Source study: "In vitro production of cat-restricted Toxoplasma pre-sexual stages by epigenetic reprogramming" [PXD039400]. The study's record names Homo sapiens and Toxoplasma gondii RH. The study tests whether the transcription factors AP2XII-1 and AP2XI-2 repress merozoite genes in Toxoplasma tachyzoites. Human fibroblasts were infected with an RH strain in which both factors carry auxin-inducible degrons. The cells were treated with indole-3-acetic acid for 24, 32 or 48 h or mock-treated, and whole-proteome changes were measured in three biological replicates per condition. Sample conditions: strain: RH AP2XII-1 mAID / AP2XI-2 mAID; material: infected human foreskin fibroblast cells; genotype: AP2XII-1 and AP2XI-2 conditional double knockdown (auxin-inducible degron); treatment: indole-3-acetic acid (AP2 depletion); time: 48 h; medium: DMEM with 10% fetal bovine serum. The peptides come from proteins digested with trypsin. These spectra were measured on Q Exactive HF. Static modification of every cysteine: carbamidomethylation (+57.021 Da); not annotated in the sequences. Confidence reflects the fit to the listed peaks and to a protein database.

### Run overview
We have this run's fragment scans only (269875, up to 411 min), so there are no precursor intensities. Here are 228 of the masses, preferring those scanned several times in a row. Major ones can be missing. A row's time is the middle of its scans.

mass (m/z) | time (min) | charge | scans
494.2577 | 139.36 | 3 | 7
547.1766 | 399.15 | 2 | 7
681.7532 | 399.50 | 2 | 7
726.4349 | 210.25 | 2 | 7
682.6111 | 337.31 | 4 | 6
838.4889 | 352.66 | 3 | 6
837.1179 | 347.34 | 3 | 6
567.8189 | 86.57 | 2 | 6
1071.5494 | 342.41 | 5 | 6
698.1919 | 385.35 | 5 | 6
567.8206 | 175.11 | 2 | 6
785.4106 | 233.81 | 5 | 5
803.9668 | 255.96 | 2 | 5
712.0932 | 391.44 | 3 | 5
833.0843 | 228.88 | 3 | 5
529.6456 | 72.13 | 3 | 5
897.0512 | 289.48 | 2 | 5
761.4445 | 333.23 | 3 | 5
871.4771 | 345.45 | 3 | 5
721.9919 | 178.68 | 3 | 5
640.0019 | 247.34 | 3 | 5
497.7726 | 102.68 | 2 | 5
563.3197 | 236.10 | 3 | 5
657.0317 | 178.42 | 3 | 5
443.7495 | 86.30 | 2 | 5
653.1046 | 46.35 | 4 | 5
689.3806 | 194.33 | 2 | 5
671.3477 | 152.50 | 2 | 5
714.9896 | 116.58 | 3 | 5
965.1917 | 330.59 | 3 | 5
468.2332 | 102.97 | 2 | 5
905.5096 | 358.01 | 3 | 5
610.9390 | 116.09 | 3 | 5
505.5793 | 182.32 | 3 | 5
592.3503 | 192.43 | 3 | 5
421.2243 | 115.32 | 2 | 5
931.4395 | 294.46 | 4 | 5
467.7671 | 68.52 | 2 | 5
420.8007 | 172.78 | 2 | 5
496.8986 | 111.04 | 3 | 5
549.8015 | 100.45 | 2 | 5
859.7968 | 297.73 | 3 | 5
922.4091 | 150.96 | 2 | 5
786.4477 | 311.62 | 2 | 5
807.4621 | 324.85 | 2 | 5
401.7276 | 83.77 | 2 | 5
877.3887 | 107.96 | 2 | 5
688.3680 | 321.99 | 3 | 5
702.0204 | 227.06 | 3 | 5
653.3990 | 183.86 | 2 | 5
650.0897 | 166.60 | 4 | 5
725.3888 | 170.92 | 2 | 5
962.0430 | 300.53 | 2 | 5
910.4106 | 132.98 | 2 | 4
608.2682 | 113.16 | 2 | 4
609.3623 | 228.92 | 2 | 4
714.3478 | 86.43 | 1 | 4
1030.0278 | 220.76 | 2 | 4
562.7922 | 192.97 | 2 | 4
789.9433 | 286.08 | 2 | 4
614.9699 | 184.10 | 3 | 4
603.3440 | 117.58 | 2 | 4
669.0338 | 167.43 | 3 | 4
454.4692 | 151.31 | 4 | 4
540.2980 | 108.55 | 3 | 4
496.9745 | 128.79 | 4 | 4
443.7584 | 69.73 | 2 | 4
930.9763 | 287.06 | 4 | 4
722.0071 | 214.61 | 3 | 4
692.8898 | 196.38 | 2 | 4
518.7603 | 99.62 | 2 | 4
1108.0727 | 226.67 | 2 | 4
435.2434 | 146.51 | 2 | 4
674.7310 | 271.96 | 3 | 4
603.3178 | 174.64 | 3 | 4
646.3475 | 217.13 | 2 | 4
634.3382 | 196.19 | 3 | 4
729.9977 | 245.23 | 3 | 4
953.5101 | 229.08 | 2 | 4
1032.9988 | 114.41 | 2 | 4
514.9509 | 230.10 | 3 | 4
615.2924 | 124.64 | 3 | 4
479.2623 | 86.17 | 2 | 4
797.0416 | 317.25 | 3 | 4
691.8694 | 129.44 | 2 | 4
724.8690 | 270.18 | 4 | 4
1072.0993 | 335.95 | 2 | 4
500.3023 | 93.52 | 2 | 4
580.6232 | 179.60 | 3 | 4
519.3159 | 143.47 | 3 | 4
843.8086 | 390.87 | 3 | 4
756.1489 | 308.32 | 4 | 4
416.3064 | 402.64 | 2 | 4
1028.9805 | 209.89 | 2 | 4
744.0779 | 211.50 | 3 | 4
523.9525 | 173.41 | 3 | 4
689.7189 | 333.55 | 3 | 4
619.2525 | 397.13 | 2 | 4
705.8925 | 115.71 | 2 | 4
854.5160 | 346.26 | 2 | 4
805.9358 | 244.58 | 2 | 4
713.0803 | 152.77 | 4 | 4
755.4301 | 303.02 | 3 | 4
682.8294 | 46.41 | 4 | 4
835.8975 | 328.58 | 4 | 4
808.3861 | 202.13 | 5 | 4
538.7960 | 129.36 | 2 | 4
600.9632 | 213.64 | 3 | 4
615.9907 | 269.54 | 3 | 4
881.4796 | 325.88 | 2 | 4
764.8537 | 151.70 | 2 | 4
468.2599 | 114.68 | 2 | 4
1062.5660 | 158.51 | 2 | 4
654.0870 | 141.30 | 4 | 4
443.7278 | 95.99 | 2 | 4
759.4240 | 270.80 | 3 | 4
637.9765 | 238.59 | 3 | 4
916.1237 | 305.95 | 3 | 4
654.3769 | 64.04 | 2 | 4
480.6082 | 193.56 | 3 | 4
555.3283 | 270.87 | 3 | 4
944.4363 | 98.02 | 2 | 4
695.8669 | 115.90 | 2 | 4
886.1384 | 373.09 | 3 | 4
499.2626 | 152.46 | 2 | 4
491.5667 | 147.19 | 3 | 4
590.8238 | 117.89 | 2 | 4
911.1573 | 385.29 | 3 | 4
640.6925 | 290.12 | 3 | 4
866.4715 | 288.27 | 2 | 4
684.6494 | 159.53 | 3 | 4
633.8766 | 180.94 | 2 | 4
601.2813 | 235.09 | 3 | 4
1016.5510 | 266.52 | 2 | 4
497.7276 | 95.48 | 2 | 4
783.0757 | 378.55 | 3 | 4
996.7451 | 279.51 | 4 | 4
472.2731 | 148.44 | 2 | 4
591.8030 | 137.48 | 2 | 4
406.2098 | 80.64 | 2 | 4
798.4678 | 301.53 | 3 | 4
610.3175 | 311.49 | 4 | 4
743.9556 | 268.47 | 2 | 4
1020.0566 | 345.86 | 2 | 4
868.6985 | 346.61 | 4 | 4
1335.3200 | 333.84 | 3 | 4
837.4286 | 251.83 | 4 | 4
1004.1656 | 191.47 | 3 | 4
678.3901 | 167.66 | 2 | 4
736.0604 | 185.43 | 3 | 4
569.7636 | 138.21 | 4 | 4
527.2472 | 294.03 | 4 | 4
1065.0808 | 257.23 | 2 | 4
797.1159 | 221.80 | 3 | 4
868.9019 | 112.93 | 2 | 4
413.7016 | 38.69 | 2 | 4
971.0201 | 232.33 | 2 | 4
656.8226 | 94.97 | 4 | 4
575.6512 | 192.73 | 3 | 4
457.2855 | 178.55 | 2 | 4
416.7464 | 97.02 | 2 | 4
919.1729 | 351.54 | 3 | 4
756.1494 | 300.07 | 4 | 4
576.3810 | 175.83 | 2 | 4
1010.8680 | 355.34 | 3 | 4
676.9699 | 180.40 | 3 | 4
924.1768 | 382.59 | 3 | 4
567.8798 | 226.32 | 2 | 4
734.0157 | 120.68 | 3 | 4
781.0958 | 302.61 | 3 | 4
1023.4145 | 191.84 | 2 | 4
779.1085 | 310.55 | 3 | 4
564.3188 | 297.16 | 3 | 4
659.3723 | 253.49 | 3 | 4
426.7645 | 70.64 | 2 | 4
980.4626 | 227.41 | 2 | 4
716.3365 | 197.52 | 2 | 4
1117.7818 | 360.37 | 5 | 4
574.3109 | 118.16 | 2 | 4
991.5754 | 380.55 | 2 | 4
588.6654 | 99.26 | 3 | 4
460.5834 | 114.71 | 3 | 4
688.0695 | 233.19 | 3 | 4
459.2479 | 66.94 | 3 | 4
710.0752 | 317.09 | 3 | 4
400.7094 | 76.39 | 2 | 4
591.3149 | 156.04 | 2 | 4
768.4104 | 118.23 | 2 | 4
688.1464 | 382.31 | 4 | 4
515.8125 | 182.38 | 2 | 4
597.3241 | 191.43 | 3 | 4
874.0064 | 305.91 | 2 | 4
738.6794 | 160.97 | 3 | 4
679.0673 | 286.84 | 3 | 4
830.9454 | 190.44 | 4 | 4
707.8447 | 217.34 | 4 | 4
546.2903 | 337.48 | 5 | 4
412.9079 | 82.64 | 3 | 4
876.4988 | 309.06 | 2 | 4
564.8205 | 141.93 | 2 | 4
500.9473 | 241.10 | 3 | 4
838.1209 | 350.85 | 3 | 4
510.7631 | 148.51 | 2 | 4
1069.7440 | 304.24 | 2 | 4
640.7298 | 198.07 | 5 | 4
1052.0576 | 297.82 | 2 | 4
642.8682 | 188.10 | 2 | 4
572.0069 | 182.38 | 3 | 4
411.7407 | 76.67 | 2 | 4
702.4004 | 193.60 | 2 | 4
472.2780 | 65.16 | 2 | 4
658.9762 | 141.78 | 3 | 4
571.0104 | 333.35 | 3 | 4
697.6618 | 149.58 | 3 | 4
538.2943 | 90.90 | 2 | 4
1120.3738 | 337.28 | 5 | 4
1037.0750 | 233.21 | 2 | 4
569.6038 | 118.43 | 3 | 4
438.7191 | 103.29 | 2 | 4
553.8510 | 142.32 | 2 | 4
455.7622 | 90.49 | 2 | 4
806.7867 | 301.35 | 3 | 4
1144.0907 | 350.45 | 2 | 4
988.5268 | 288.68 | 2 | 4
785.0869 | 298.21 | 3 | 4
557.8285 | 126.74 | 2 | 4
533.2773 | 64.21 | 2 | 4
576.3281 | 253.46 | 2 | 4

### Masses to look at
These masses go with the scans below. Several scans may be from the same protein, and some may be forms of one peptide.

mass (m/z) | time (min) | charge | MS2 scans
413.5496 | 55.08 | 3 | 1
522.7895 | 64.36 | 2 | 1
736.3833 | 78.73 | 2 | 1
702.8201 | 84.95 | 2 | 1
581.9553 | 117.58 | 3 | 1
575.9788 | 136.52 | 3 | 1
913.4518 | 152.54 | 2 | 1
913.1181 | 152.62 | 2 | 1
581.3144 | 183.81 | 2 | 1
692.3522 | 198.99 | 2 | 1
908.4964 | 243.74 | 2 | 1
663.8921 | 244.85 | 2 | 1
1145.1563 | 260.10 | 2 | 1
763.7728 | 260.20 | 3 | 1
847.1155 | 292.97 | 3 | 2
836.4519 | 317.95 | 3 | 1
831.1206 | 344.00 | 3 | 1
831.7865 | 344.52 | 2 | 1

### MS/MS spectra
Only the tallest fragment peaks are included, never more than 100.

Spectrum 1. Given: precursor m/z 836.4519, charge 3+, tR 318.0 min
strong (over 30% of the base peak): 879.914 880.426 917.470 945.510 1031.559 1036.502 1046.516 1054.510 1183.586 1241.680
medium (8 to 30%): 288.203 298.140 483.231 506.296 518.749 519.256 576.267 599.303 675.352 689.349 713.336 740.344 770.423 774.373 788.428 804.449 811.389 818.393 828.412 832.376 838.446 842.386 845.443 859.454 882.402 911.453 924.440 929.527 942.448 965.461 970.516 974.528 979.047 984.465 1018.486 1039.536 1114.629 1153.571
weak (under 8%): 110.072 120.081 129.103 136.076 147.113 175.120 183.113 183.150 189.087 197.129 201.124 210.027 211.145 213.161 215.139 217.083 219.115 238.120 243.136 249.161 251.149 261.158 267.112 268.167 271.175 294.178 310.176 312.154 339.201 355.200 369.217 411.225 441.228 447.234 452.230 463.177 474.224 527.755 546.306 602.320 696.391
Best match: ELHM[Oxidation]VNAATAVLPLGSVLEVWGGK
P(correct): 98%
Protein: Protein kinase (Incomplete catalytic triad) (TGRH88_077860, A0A7J6K4T2, Toxoplasma gondii)
What each peak is: 147.113: y1 +K; 261.158: y3 +GG; 447.234: y4 +W; 546.306: y5 +V; 675.352: y6 +E; 788.428: y7 +L; 974.528: y9 +SV; 1031.559: y10 +G; 1241.680: y12 +PL; 243.136: b2 +EL; 740.344: b6; 811.389: b7 +A; 882.402: b8 +A; 1054.510: b10 +TA; 527.755: b10²⁺; 1153.571: b11 +V; 129.103: y1-H2O; 770.423: y7-H2O; 804.449: y16-H2O²⁺; 965.461: b9-H2O; 483.231: b9-H2O²⁺; 1036.502: b10-H2O; 518.749: b10-H2O²⁺; 215.139: a2; 268.167: internal-PLG; 355.200: internal-PLGS; 110.072: imm H
Another precursor seems to contribute: LEGFELPASLPEALLPSYDLHEAATSSPDLR [z=4] - 175.120: y1; 288.203: y2; 576.267: b5; 689.349: b6; 917.470: y9; 1046.516: y10

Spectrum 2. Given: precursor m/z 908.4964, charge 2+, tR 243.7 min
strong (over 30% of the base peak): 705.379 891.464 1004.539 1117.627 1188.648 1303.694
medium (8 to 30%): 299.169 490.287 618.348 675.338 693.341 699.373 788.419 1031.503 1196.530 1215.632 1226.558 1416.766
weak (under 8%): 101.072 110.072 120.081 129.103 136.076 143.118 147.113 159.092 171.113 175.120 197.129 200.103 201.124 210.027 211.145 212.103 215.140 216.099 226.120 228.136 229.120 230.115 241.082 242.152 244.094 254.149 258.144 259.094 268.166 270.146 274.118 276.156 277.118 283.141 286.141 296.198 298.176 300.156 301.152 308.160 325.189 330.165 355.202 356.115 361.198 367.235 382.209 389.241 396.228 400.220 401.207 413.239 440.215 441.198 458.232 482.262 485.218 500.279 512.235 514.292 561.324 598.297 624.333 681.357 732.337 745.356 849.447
Best match: VAQTLDALLWSGATLEK
P(correct): 99%
Protein: Protein kinase (Incomplete catalytic triad) (TGRH88_077860, A0A7J6K4T2, Toxoplasma gondii)
What each peak is: 147.113: y1 +K; 276.156: y2 +E; 389.241: y3 +L; 490.287: y4 +T; 561.324: y5 +A; 618.348: y6 +G; 705.379: y7 +S; 891.464: y8 +W; 1004.539: y9 +L; 1117.627: y10 +L; 1188.648: y11 +A; 1303.694: y12 +D; 1416.766: y13 +L; 171.113: b2 +VA; 299.169: b3 +Q; 400.220: b4 +T; 699.373: b7 +LDA; 129.103: y1-H2O; 258.144: y2-H2O; 382.209: b4-H2O; 681.357: b7-H2O; 143.118: a2; 197.129: internal-TL-H2O; 200.103: internal-AQ; 201.124: internal-LD-CO; 212.103: internal-QT-H2O; 215.140: internal-TL; 216.099: internal-SGA; 229.120: internal-LD; 230.115: internal-QT; 274.118: internal-WS; 283.141: internal-AQT-H2O; 300.156: internal-LDA; 301.152: internal-AQT; 330.165: internal-TLD; 413.239: internal-LDAL; 101.072: imm Q; 159.092: imm W

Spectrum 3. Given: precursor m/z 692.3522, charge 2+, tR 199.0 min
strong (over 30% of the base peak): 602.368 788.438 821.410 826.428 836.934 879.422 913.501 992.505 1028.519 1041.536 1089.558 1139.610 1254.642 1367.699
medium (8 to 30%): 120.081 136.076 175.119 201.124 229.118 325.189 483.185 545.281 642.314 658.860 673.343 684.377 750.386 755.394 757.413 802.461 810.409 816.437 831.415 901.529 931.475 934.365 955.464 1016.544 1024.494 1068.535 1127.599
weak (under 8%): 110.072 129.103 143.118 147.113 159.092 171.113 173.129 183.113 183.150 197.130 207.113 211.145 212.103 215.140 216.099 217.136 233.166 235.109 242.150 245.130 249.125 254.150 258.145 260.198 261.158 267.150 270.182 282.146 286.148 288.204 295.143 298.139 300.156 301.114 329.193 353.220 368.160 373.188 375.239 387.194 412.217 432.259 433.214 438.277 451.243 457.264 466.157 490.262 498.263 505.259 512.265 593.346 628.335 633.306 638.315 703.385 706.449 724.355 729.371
Best match: [Gln->pyro-Glu]-QAANDIWGGLSIR
P(correct): 90%
Protein: Uncharacterized protein (BN1205_057620, A0A0F7UV35, Toxoplasma gondii)
What each peak is: 175.119: y1 +R; 288.204: y2 +I; 375.239: y3 +S; 602.368: y6 +GGL; 788.438: y7 +W; 901.529: y8 +I; 1016.544: y9 +D; 368.160: b4; 483.185: b5 +D; 1254.642: y12-H2O; 628.335: y12-NH3²⁺; 466.157: b5-NH3; 258.145: internal-GLS; 301.114: internal-AND; 159.092: imm W

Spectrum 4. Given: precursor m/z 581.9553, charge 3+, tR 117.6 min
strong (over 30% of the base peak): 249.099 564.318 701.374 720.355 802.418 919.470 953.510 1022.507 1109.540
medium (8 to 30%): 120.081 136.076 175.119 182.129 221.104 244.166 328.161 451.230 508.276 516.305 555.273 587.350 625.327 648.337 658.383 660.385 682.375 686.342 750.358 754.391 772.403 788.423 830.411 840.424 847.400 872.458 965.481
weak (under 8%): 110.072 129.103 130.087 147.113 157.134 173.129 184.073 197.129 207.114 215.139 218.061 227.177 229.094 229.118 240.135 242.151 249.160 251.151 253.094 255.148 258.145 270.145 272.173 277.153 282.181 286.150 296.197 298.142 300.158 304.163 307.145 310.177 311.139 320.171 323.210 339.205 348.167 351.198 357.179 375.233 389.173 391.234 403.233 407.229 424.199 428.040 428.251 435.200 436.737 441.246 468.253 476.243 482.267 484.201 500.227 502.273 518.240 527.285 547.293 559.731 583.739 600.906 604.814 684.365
Best match: [Gln->pyro-Glu]-QHVSTVSGYTHLFER
P(correct): 99%
Protein: Protein kinase (Incomplete catalytic triad) (TGRH88_077860, A0A7J6K4T2, Toxoplasma gondii)
What each peak is: 175.119: y1 +R; 304.163: y2 +E; 451.230: y3 +F; 564.318: y4 +L; 701.374: y5 +H; 802.418: y6 +T; 965.481: y7 +Y; 1022.507: y8 +G; 1109.540: y9 +S; 555.273: y9²⁺; 604.814: y10²⁺ +V; 249.099: b2 +[Gln->pyro-Glu]-QH; 348.167: b3 +V; 435.200: b4 +S; 286.150: y2-H2O; 547.293: y4-NH3; 518.240: b5-H2O; 221.104: a2; 320.171: a3; 251.151: internal-HL; 110.072: imm H; 120.081: imm F; 136.076: imm Y

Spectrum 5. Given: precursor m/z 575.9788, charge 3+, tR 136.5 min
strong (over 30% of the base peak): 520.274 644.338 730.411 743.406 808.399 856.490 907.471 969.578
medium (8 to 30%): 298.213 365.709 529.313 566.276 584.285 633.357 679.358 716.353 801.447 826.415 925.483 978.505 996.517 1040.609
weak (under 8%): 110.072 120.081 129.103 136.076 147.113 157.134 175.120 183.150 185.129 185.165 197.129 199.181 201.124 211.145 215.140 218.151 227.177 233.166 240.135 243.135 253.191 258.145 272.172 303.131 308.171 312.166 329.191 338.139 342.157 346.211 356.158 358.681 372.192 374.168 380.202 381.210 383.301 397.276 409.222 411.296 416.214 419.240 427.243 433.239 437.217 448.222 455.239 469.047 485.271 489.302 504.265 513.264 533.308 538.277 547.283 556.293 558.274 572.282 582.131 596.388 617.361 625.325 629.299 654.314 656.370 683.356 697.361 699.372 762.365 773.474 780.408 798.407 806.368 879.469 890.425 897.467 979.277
Best match: ELFGHLEVAPISSGAAK
P(correct): 99%
Protein: Uncharacterized protein (BN1205_057620, A0A0F7UV35, Toxoplasma gondii)
What each peak is: 147.113: y1 +K; 218.151: y2 +A; 346.211: y4 +GA; 433.239: y5 +S; 520.274: y6 +S; 633.357: y7 +I; 730.411: y8 +P; 365.709: y8²⁺; 801.447: y9 +A; 243.135: b2 +EL; 584.285: b5 +FGH; 697.361: b6 +L; 826.415: b7 +E; 925.483: b8 +V; 996.517: b9 +A; 547.283: b10²⁺ +P; 129.103: y1-H2O; 201.124: y2-NH3; 416.214: y5-NH3; 372.192: b3-H2O; 566.276: b5-H2O; 679.358: b6-H2O; 808.399: b7-H2O; 907.471: b8-H2O; 978.505: b9-H2O; 538.277: b10-H2O²⁺; 215.140: a2; 556.293: a5; 183.150: internal-PI-CO; 211.145: internal-PI; 303.131: internal-SSGA; 308.171: internal-GHL; 342.157: internal-FGH; 437.217: internal-GHLE; 455.239: internal-LFGH; 110.072: imm H; 120.081: imm F

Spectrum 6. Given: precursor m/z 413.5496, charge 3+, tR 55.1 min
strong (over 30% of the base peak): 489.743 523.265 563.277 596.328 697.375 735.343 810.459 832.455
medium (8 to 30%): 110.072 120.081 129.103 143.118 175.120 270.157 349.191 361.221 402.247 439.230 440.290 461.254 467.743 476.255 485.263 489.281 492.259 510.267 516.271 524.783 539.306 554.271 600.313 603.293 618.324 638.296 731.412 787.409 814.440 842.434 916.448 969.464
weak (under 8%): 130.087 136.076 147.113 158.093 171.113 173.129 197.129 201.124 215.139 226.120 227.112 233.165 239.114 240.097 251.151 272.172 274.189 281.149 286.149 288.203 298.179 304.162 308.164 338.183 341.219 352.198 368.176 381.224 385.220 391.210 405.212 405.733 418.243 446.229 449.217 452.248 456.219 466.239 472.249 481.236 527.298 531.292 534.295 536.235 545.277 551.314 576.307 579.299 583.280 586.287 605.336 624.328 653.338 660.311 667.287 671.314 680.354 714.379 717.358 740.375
Best match: IFSRPDGFSGR
P(correct): 99%
Protein: Zinc finger (C3HC4 RING finger) protein,putative (BN1205_045910, B9QFM1, Toxoplasma gondii)
What each peak is: 175.120: y1 +R; 466.239: y4 +FSG; 523.265: y5 +G; 638.296: y6 +D; 735.343: y7 +P; 368.176: y7²⁺; 446.229: y8²⁺ +R; 489.743: y9²⁺ +S; 563.277: y10²⁺ +F; 158.093: y1-NH3; 449.217: y4-NH3; 554.271: y10-H2O²⁺; 233.165: a2; 391.210: internal-FSR; 456.219: internal-SRPD; 120.081: imm F
Another precursor seems to contribute: GLQQITGHGGLR [z=3] - 171.113: b2; 288.203: y2; 402.247: y4; 539.306: y5; 596.328: y6; 697.375: y7; 810.459: y8

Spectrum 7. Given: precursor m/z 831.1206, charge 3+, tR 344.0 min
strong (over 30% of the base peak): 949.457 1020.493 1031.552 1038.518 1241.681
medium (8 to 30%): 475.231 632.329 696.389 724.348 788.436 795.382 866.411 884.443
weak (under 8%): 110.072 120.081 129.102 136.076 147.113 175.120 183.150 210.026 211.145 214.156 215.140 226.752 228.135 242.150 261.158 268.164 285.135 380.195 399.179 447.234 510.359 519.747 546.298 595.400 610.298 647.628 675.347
Relative to scan 1, the neutral mass is about 15.99 Da lighter. Shared peaks include scan 1's y1, y3, y4, y5, y6, y7, y10 and y12. Shifted by that mass, divided by the ion's charge: that scan's b6 to 724.348, b7 to 795.382, b8 to 866.411, b10 to 1038.518, b10²⁺ to 519.747.
Best match: ELHMVNAATAVLPLGSVLEVWGGK
P(correct): 99%
Protein: Protein kinase (Incomplete catalytic triad) (TGRH88_077860, A0A7J6K4T2, Toxoplasma gondii)
What each peak is: 147.113: y1 +K; 261.158: y3 +GG; 447.234: y4 +W; 546.298: y5 +V; 675.347: y6 +E; 788.436: y7 +L; 1031.552: y10 +GSV; 1241.681: y12 +PL; 380.195: b3 +ELH; 610.298: b5 +MV; 724.348: b6 +N; 795.382: b7 +A; 866.411: b8 +A; 1038.518: b10 +TA; 519.747: b10²⁺; 129.102: y1-H2O; 949.457: b9-H2O; 475.231: b9-H2O²⁺; 1020.493: b10-H2O; 215.140: a2; 183.150: internal-LP-CO; 211.145: internal-LP; 268.164: internal-PLG; 110.072: imm H

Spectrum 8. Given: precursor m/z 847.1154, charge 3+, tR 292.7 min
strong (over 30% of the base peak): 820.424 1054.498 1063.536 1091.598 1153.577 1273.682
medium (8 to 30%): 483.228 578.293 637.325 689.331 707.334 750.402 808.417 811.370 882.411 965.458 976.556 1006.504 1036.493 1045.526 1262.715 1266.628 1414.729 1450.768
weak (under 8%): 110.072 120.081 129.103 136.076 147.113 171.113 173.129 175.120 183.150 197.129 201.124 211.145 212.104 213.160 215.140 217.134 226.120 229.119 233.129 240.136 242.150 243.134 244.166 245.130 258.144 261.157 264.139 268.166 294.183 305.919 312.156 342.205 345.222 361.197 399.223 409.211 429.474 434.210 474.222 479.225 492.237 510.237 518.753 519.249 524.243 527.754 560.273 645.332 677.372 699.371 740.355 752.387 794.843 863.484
Compared with scan 1, this peptide measures about 31.99 Da heavier. Recurring here: scan 1's b2, b7, b8, b10, b10²⁺, b11, y1 and y3. Shifted by that mass: that scan's y4 to 479.225, y5 to 578.293, y6 to 707.334, y7 to 820.424, y9 to 1006.504.
Best match: ELHM[Oxidation]VNAATAVLPLGSVLEVW[Dioxidation]GGK
P(correct): 90%
Protein: Protein kinase (Incomplete catalytic triad) (TGRH88_077860, A0A7J6K4T2, Toxoplasma gondii)
What each peak is: 147.113: y1 +K; 261.157: y3 +GG; 479.225: y4 +W[Dioxidation]; 578.293: y5 +V; 707.334: y6 +E; 820.424: y7 +L; 1006.504: y9 +SV; 1063.536: y10 +G; 1273.682: y12 +PL; 243.134: b2 +EL; 811.370: b7; 882.411: b8 +A; 492.237: b9²⁺ +T; 1054.498: b10 +A; 527.754: b10²⁺; 1153.577: b11 +V; 1266.628: b12 +L; 129.103: y1-H2O; 689.331: y6-H2O; 1045.526: y10-H2O; 965.458: b9-H2O; 483.228: b9-H2O²⁺; 1036.493: b10-H2O; 518.753: b10-H2O²⁺; 519.249: b10-NH3²⁺; 215.140: a2; 171.113: internal-AV; 183.150: internal-LP-CO; 201.124: internal-EV-CO; 211.145: internal-LP; 213.160: internal-VL; 229.119: internal-EV; 240.136: internal-LGS-H2O; 258.144: internal-LGS; 268.166: internal-PLG; 342.205: internal-VLE; 560.273: internal-LEVW[Dioxidation]; 110.072: imm H

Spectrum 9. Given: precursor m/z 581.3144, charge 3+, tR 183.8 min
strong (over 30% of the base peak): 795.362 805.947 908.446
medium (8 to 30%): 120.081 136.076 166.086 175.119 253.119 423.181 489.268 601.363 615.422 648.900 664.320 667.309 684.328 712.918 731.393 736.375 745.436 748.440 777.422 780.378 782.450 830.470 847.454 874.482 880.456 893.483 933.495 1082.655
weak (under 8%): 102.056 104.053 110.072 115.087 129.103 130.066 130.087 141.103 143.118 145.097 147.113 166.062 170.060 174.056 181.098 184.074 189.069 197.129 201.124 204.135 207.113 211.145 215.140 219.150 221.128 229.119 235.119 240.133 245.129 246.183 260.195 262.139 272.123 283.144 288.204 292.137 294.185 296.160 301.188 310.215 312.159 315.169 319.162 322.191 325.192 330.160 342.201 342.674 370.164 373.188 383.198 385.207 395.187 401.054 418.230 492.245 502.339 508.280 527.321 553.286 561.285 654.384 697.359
Best match: MGEEGRPEQILTLLR
P(correct): 99%
Protein: Zinc finger (C3HC4 RING finger) protein,putative (BN1205_045910, B9QFM1, Toxoplasma gondii)
What each peak is: 175.119: y1 +R; 288.204: y2 +L; 502.339: y4 +TL; 615.422: y5 +L; 1082.655: y9; 712.918: y12²⁺ +EGR; 805.947: y14²⁺ +GE; 189.069: b2 +MG; 370.164: b7-H2O²⁺; 102.056: imm E; 104.053: imm M

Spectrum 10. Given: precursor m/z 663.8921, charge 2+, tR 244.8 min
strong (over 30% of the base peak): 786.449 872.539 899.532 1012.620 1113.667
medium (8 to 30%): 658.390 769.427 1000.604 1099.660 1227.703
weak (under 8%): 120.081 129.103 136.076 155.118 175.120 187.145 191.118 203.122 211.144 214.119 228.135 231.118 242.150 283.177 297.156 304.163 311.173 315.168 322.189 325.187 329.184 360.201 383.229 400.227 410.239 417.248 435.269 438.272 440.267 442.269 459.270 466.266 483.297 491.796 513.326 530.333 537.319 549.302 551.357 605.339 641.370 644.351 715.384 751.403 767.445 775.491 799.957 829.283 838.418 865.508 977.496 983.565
Best match: VNTLLQQLLER
P(correct): 99%
Protein: Zinc finger (C3HC4 RING finger) protein,putative (BN1205_045910, B9QFM1, Toxoplasma gondii)
What each peak is: 175.120: y1 +R; 304.163: y2 +E; 417.248: y3 +L; 530.333: y4 +L; 658.390: y5 +Q; 786.449: y6 +Q; 899.532: y7 +L; 1012.620: y8 +L; 1113.667: y9 +T; 1227.703: y10 +N; 214.119: b2 +VN; 315.168: b3 +T; 641.370: y5-NH3; 769.427: y6-NH3; 297.156: b3-H2O; 410.239: b4-H2O; 242.150: internal-LQ; 311.173: internal-NTL-H2O; 329.184: internal-NTL; 442.269: internal-NTLL; 483.297: internal-LLQQ

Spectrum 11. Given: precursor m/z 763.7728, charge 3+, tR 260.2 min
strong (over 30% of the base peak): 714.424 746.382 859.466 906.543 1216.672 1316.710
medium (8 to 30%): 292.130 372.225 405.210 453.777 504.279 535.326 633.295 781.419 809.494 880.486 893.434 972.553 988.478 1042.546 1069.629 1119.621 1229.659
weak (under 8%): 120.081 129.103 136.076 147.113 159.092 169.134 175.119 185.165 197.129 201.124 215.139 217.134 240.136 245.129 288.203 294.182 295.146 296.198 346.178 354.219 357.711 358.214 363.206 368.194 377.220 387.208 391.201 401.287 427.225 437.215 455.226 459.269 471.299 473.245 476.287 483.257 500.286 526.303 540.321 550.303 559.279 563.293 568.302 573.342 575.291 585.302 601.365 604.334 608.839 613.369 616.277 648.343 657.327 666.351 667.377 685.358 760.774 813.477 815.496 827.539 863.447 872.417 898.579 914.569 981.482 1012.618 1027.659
Best match: SGFLVPVGGGSIVNVPPVLQPAGK
P(correct): 90%
Protein: Protein kinase (Incomplete catalytic triad) (TGRH88_077860, A0A7J6K4T2, Toxoplasma gondii)
What each peak is: 147.113: y1 +K; 372.225: y4 +PAG; 500.286: y5 +Q; 613.369: y6 +L; 809.494: y8 +PV; 906.543: y9 +P; 453.777: y9²⁺; 292.130: b3 +SGF; 405.210: b4 +L; 504.279: b5 +V; 129.103: y1-H2O; 483.257: y5-NH3; 387.208: b4-H2O; 377.220: a4; 476.287: a5; 294.182: internal-VPP; 296.198: internal-VPV; 368.194: internal-PVGGG; 455.226: internal-PVGGGS; 535.326: internal-PPVLQ; 120.081: imm F

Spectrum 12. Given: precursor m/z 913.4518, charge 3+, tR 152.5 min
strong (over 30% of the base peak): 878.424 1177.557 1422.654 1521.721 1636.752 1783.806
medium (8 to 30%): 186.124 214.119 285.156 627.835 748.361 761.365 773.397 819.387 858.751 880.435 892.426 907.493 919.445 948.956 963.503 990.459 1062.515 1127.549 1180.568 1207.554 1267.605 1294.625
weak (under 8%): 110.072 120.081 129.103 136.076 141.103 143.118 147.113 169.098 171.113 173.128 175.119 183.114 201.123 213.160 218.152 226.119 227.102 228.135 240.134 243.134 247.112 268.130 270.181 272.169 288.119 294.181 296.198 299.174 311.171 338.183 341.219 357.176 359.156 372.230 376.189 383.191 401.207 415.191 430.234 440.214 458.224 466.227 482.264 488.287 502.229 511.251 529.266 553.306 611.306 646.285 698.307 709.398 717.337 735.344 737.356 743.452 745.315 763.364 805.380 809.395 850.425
Best match: NVAVTEGAVLFDVTDNESKHEYTAK with an M+1 precursor
P(correct): 99%
Protein: Protein kinase (Incomplete catalytic triad) (TGRH88_077860, A0A7J6K4T2, Toxoplasma gondii)
What each peak is: 147.113: y1 +K; 218.152: y2 +A; 482.264: y4 +YT; 611.306: y5 +E; 748.361: y6 +H; 1422.654: y12; 1521.721: y13 +V; 761.365: y13²⁺; 1636.752: y14 +D; 1783.806: y15 +F; 948.956: y16²⁺ +L; 1062.515: y19²⁺ +GAV; 1177.557: y21²⁺ +TE; 214.119: b2 +NV; 285.156: b3 +A; 129.103: y1-H2O; 201.123: y2-NH3; 268.130: b3-NH3; 186.124: a2; 143.118: internal-VA-CO; 171.113: internal-VA; 213.160: internal-VL; 228.135: internal-GAV; 270.181: internal-VAV; 288.119: internal-TEG; 341.219: internal-GAVL; 357.176: internal-EGAV; 359.156: internal-TEGA; 376.189: internal-LFD; 401.207: internal-AVTE; 110.072: imm H; 120.081: imm F; 136.076: imm Y

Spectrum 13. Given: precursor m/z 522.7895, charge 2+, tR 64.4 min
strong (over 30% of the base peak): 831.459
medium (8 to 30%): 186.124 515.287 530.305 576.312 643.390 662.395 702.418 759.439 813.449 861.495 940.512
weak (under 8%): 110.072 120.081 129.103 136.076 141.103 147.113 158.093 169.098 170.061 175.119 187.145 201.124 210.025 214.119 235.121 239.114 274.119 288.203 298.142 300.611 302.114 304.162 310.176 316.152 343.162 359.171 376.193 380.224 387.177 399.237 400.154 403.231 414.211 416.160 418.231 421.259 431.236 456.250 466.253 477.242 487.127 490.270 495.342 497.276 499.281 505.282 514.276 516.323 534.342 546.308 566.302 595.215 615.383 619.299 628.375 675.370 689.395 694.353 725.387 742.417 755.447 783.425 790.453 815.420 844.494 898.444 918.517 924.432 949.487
Best match: NVESVLVER
P(correct): 99%
Protein: Protein kinase (Incomplete catalytic triad) (TGRH88_077860, A0A7J6K4T2, Toxoplasma gondii)
What each peak is: 175.119: y1 +R; 304.162: y2 +E; 403.231: y3 +V; 615.383: y5 +VL; 702.418: y6 +S; 831.459: y7 +E; 214.119: b2 +NV; 343.162: b3 +E; 158.093: y1-NH3; 813.449: y7-H2O; 186.124: a2; 514.276: parent-NH3²⁺; 298.142: internal-VES-H2O; 316.152: internal-VES

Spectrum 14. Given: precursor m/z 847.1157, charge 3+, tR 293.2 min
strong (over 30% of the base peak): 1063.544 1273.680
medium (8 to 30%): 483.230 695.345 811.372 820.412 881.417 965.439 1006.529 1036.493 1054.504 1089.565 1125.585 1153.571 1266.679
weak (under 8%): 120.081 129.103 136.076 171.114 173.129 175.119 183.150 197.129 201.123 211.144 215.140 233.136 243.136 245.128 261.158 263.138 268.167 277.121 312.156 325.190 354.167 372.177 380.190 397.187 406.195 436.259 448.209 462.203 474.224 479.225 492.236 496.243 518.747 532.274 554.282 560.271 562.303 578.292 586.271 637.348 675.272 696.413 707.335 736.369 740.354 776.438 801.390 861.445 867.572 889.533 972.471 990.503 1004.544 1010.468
The same precursor as scan 8. Recurring here: scan 8's b11, y3, y4, y5, y6, y7, y10 and y12.
Best match: ELHM[Oxidation]VNAATAVLPLGSVLEVW[Dioxidation]GGK
P(correct): 90%
Protein: Protein kinase (Incomplete catalytic triad) (TGRH88_077860, A0A7J6K4T2, Toxoplasma gondii)
What each peak is: 261.158: y3 +GGK; 479.225: y4 +W[Dioxidation]; 578.292: y5 +V; 707.335: y6 +E; 354.167: y6²⁺; 820.412: y7 +L; 1006.529: y9 +SV; 1063.544: y10 +G; 532.274: y10²⁺; 1273.680: y12 +PL; 637.348: y12²⁺; 243.136: b2 +EL; 380.190: b3 +H; 740.354: b6 +M[Oxidation]VN; 811.372: b7 +A; 406.195: b7²⁺; 492.236: b9²⁺ +AT; 1054.504: b10 +A; 1153.571: b11 +V; 129.103: y1-H2O; 462.203: y4-NH3; 562.303: b5-CH4SO; 397.187: b7-H2O²⁺; 965.439: b9-H2O; 483.230: b9-H2O²⁺; 990.503: b10-CH4SO; 1036.493: b10-H2O; 518.747: b10-H2O²⁺; 1089.565: b11-CH4SO; 215.140: a2; 171.114: internal-AV; 183.150: internal-LP-CO; 211.144: internal-LP; 268.167: internal-PLG; 560.271: internal-LEVW[Dioxidation]

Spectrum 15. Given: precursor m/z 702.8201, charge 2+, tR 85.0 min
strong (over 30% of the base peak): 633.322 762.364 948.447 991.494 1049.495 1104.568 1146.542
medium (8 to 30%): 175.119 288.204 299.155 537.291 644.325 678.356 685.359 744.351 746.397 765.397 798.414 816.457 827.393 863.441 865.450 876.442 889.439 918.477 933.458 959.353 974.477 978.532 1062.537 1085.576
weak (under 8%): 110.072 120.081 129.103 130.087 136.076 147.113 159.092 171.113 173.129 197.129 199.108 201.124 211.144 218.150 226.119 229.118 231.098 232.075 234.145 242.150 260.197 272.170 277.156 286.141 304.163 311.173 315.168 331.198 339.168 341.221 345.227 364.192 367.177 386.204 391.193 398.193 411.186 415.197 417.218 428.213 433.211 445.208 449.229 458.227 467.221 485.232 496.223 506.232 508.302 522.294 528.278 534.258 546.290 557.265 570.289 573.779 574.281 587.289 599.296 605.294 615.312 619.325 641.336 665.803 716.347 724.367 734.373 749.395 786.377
Best match: EEPTWESLEER
P(correct): 99%
Protein: Protein kinase (Incomplete catalytic triad) (TGRH88_077860, A0A7J6K4T2, Toxoplasma gondii)
What each peak is: 175.119: y1 +R; 304.163: y2 +E; 433.211: y3 +E; 546.290: y4 +L; 633.322: y5 +S; 762.364: y6 +E; 948.447: y7 +W; 1049.495: y8 +T; 1146.542: y9 +P; 573.779: y9²⁺; 415.197: y3-H2O; 528.278: y4-H2O; 615.312: y5-H2O; 744.351: y6-H2O; 231.098: a2; 159.092: imm W; 574.281: y9²⁺ 13C

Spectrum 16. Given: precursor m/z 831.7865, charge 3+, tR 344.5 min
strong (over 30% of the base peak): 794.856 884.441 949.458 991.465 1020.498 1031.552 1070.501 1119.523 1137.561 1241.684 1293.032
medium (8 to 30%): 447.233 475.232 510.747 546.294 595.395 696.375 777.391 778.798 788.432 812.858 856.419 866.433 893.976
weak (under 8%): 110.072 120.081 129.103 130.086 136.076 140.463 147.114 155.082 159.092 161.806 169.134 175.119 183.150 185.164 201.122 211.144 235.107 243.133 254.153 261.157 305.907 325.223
Best match: ELHMVNAATAVLPLGSVLEVWGGK with an M+2 precursor
P(correct): 90%
Protein: Protein kinase (Incomplete catalytic triad) (TGRH88_077860, A0A7J6K4T2, Toxoplasma gondii)
What each peak is: 147.114: y1 +K; 261.157: y3 +GG; 447.233: y4 +W; 546.294: y5 +V; 788.432: y7 +LE; 1031.552: y10 +GSV; 1241.684: y12 +PL; 243.133: b2 +EL; 866.433: b8; 1137.561: b11 +TAV; 129.103: y1-H2O; 130.086: y1-NH3; 949.458: b9-H2O; 475.232: b9-H2O²⁺; 1020.498: b10-H2O; 510.747: b10-H2O²⁺; 183.150: internal-LP-CO; 211.144: internal-LP; 110.072: imm H; 159.092: imm W

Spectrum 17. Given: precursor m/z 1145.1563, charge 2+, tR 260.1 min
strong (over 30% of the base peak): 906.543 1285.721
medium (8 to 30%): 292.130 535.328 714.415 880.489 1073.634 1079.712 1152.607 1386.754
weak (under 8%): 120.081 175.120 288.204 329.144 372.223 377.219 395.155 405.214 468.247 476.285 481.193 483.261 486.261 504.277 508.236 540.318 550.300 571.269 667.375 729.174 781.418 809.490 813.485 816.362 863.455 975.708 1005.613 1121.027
Same neutral mass as scan 11, in a different charge state and at about the same time. Shared peaks include scan 11's b3, b4, y4, y8 and y9.
Best match: SGFLVPVGGGSIVNVPPVLQPAGK
P(correct): 90%
Protein: Protein kinase (Incomplete catalytic triad) (TGRH88_077860, A0A7J6K4T2, Toxoplasma gondii)
What each peak is: 372.223: y4; 809.490: y8; 906.543: y9 +P; 1005.613: y10 +V; 292.130: b3 +SGF; 405.214: b4 +L; 483.261: y5-NH3; 377.219: a4; 535.328: internal-PPVLQ; 120.081: imm F

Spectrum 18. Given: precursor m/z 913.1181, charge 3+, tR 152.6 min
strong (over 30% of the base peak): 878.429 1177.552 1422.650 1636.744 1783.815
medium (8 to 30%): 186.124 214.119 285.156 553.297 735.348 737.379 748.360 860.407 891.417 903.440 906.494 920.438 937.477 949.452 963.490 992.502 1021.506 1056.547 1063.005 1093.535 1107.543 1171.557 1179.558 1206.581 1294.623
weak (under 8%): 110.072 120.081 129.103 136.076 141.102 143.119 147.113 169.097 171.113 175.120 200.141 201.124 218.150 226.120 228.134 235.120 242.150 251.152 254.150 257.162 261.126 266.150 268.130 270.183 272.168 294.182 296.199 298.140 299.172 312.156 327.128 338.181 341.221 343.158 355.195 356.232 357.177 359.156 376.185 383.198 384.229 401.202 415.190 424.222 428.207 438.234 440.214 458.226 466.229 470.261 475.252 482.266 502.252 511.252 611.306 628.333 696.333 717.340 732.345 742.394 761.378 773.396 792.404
Best match: NVAVTEGAVLFDVTDNESKHEYTAK
P(correct): 99%
Protein: Protein kinase (Incomplete catalytic triad) (TGRH88_077860, A0A7J6K4T2, Toxoplasma gondii)
What each peak is: 147.113: y1 +K; 218.150: y2 +A; 482.266: y4 +YT; 611.306: y5 +E; 748.360: y6 +H; 963.490: y8 +SK; 1206.581: y10 +NE; 1422.650: y12 +TD; 1636.744: y14 +DV; 1783.815: y15 +F; 1177.552: y21²⁺; 214.119: b2 +NV; 285.156: b3 +A; 384.229: b4 +V; 129.103: y1-H2O; 200.141: y2-H2O; 201.124: y2-NH3; 268.130: b3-NH3; 186.124: a2; 257.162: a3; 356.232: a4; 143.119: internal-VA-CO; 171.113: internal-VA; 228.134: internal-GAV; 270.183: internal-VAV; 341.221: internal-GAVL; 357.177: internal-EGAV; 359.156: internal-TEGA; 376.185: internal-LFD; 401.202: internal-AVTE; 475.252: internal-VLFD; 110.072: imm H; 120.081: imm F; 136.076: imm Y

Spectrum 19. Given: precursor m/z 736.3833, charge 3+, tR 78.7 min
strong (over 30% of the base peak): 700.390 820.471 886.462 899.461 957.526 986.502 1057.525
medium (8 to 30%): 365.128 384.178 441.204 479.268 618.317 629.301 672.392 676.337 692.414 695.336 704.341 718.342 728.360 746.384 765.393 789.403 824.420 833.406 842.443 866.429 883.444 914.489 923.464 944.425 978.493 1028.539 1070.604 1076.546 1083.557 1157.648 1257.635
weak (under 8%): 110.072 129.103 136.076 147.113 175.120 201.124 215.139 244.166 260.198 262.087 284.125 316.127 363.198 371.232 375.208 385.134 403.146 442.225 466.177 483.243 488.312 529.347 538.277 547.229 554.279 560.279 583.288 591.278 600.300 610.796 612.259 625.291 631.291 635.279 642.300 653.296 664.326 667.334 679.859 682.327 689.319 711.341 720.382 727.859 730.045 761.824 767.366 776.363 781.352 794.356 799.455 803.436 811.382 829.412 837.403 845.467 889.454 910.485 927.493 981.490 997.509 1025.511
Best match: no reliable match

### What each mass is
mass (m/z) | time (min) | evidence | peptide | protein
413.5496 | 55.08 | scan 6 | IFSRPDGFSGR | Zinc finger (C3HC4 RING finger) protein,putative (B9QFM1)
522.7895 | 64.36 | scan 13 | NVESVLVER | Protein kinase (Incomplete catalytic triad) (A0A7J6K4T2)
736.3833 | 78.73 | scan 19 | unknown | -
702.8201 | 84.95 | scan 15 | EEPTWESLEER | Protein kinase (Incomplete catalytic triad) (A0A7J6K4T2)
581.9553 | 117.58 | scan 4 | [Gln->pyro-Glu]-QHVSTVSGYTHLFER | Protein kinase (Incomplete catalytic triad) (A0A7J6K4T2)
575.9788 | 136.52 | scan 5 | ELFGHLEVAPISSGAAK | Uncharacterized protein (A0A0F7UV35)
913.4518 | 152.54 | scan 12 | NVAVTEGAVLFDVTDNESKHEYTAK with an M+1 precursor | Protein kinase (Incomplete catalytic triad) (A0A7J6K4T2)
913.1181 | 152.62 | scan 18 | NVAVTEGAVLFDVTDNESKHEYTAK | Protein kinase (Incomplete catalytic triad) (A0A7J6K4T2)
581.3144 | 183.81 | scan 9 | MGEEGRPEQILTLLR | Zinc finger (C3HC4 RING finger) protein,putative (B9QFM1)
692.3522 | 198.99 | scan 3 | [Gln->pyro-Glu]-QAANDIWGGLSIR | Uncharacterized protein (A0A0F7UV35)
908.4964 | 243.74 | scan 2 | VAQTLDALLWSGATLEK | Protein kinase (Incomplete catalytic triad) (A0A7J6K4T2)
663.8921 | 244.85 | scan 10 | VNTLLQQLLER | Zinc finger (C3HC4 RING finger) protein,putative (B9QFM1)
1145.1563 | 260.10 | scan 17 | SGFLVPVGGGSIVNVPPVLQPAGK | Protein kinase (Incomplete catalytic triad) (A0A7J6K4T2)
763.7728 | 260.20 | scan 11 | SGFLVPVGGGSIVNVPPVLQPAGK | Protein kinase (Incomplete catalytic triad) (A0A7J6K4T2)
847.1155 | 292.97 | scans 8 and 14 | ELHM[Oxidation]VNAATAVLPLGSVLEVW[Dioxidation]GGK | Protein kinase (Incomplete catalytic triad) (A0A7J6K4T2)
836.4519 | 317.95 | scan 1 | ELHM[Oxidation]VNAATAVLPLGSVLEVWGGK | Protein kinase (Incomplete catalytic triad) (A0A7J6K4T2)
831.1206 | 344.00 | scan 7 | ELHMVNAATAVLPLGSVLEVWGGK | Protein kinase (Incomplete catalytic triad) (A0A7J6K4T2)
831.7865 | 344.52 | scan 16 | ELHMVNAATAVLPLGSVLEVWGGK with an M+2 precursor | Protein kinase (Incomplete catalytic triad) (A0A7J6K4T2)

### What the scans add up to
- Scans 1, 2, 4, 7, 8, 11, 12, 13, 14, 15, 16, 17 and 18: 7 peptides of Protein kinase (Incomplete catalytic triad) (TGRH88_077860, A0A7J6K4T2, Toxoplasma gondii). These scans cover residues 21-31, 38-76, 83-107, 131-139, 149-172 and 188-204 of its 346 residues.
- Scans 3 and 5: 2 peptides of Uncharacterized protein (BN1205_057620, A0A0F7UV35, Toxoplasma gondii). These scans cover residues 13-29 and 244-256 of its 265 residues.
- Scans 6, 9 and 10: 3 peptides of Zinc finger (C3HC4 RING finger) protein,putative (BN1205_045910, B9QFM1, Toxoplasma gondii). These scans cover residues 110-120 and 193-218 of its 801 residues.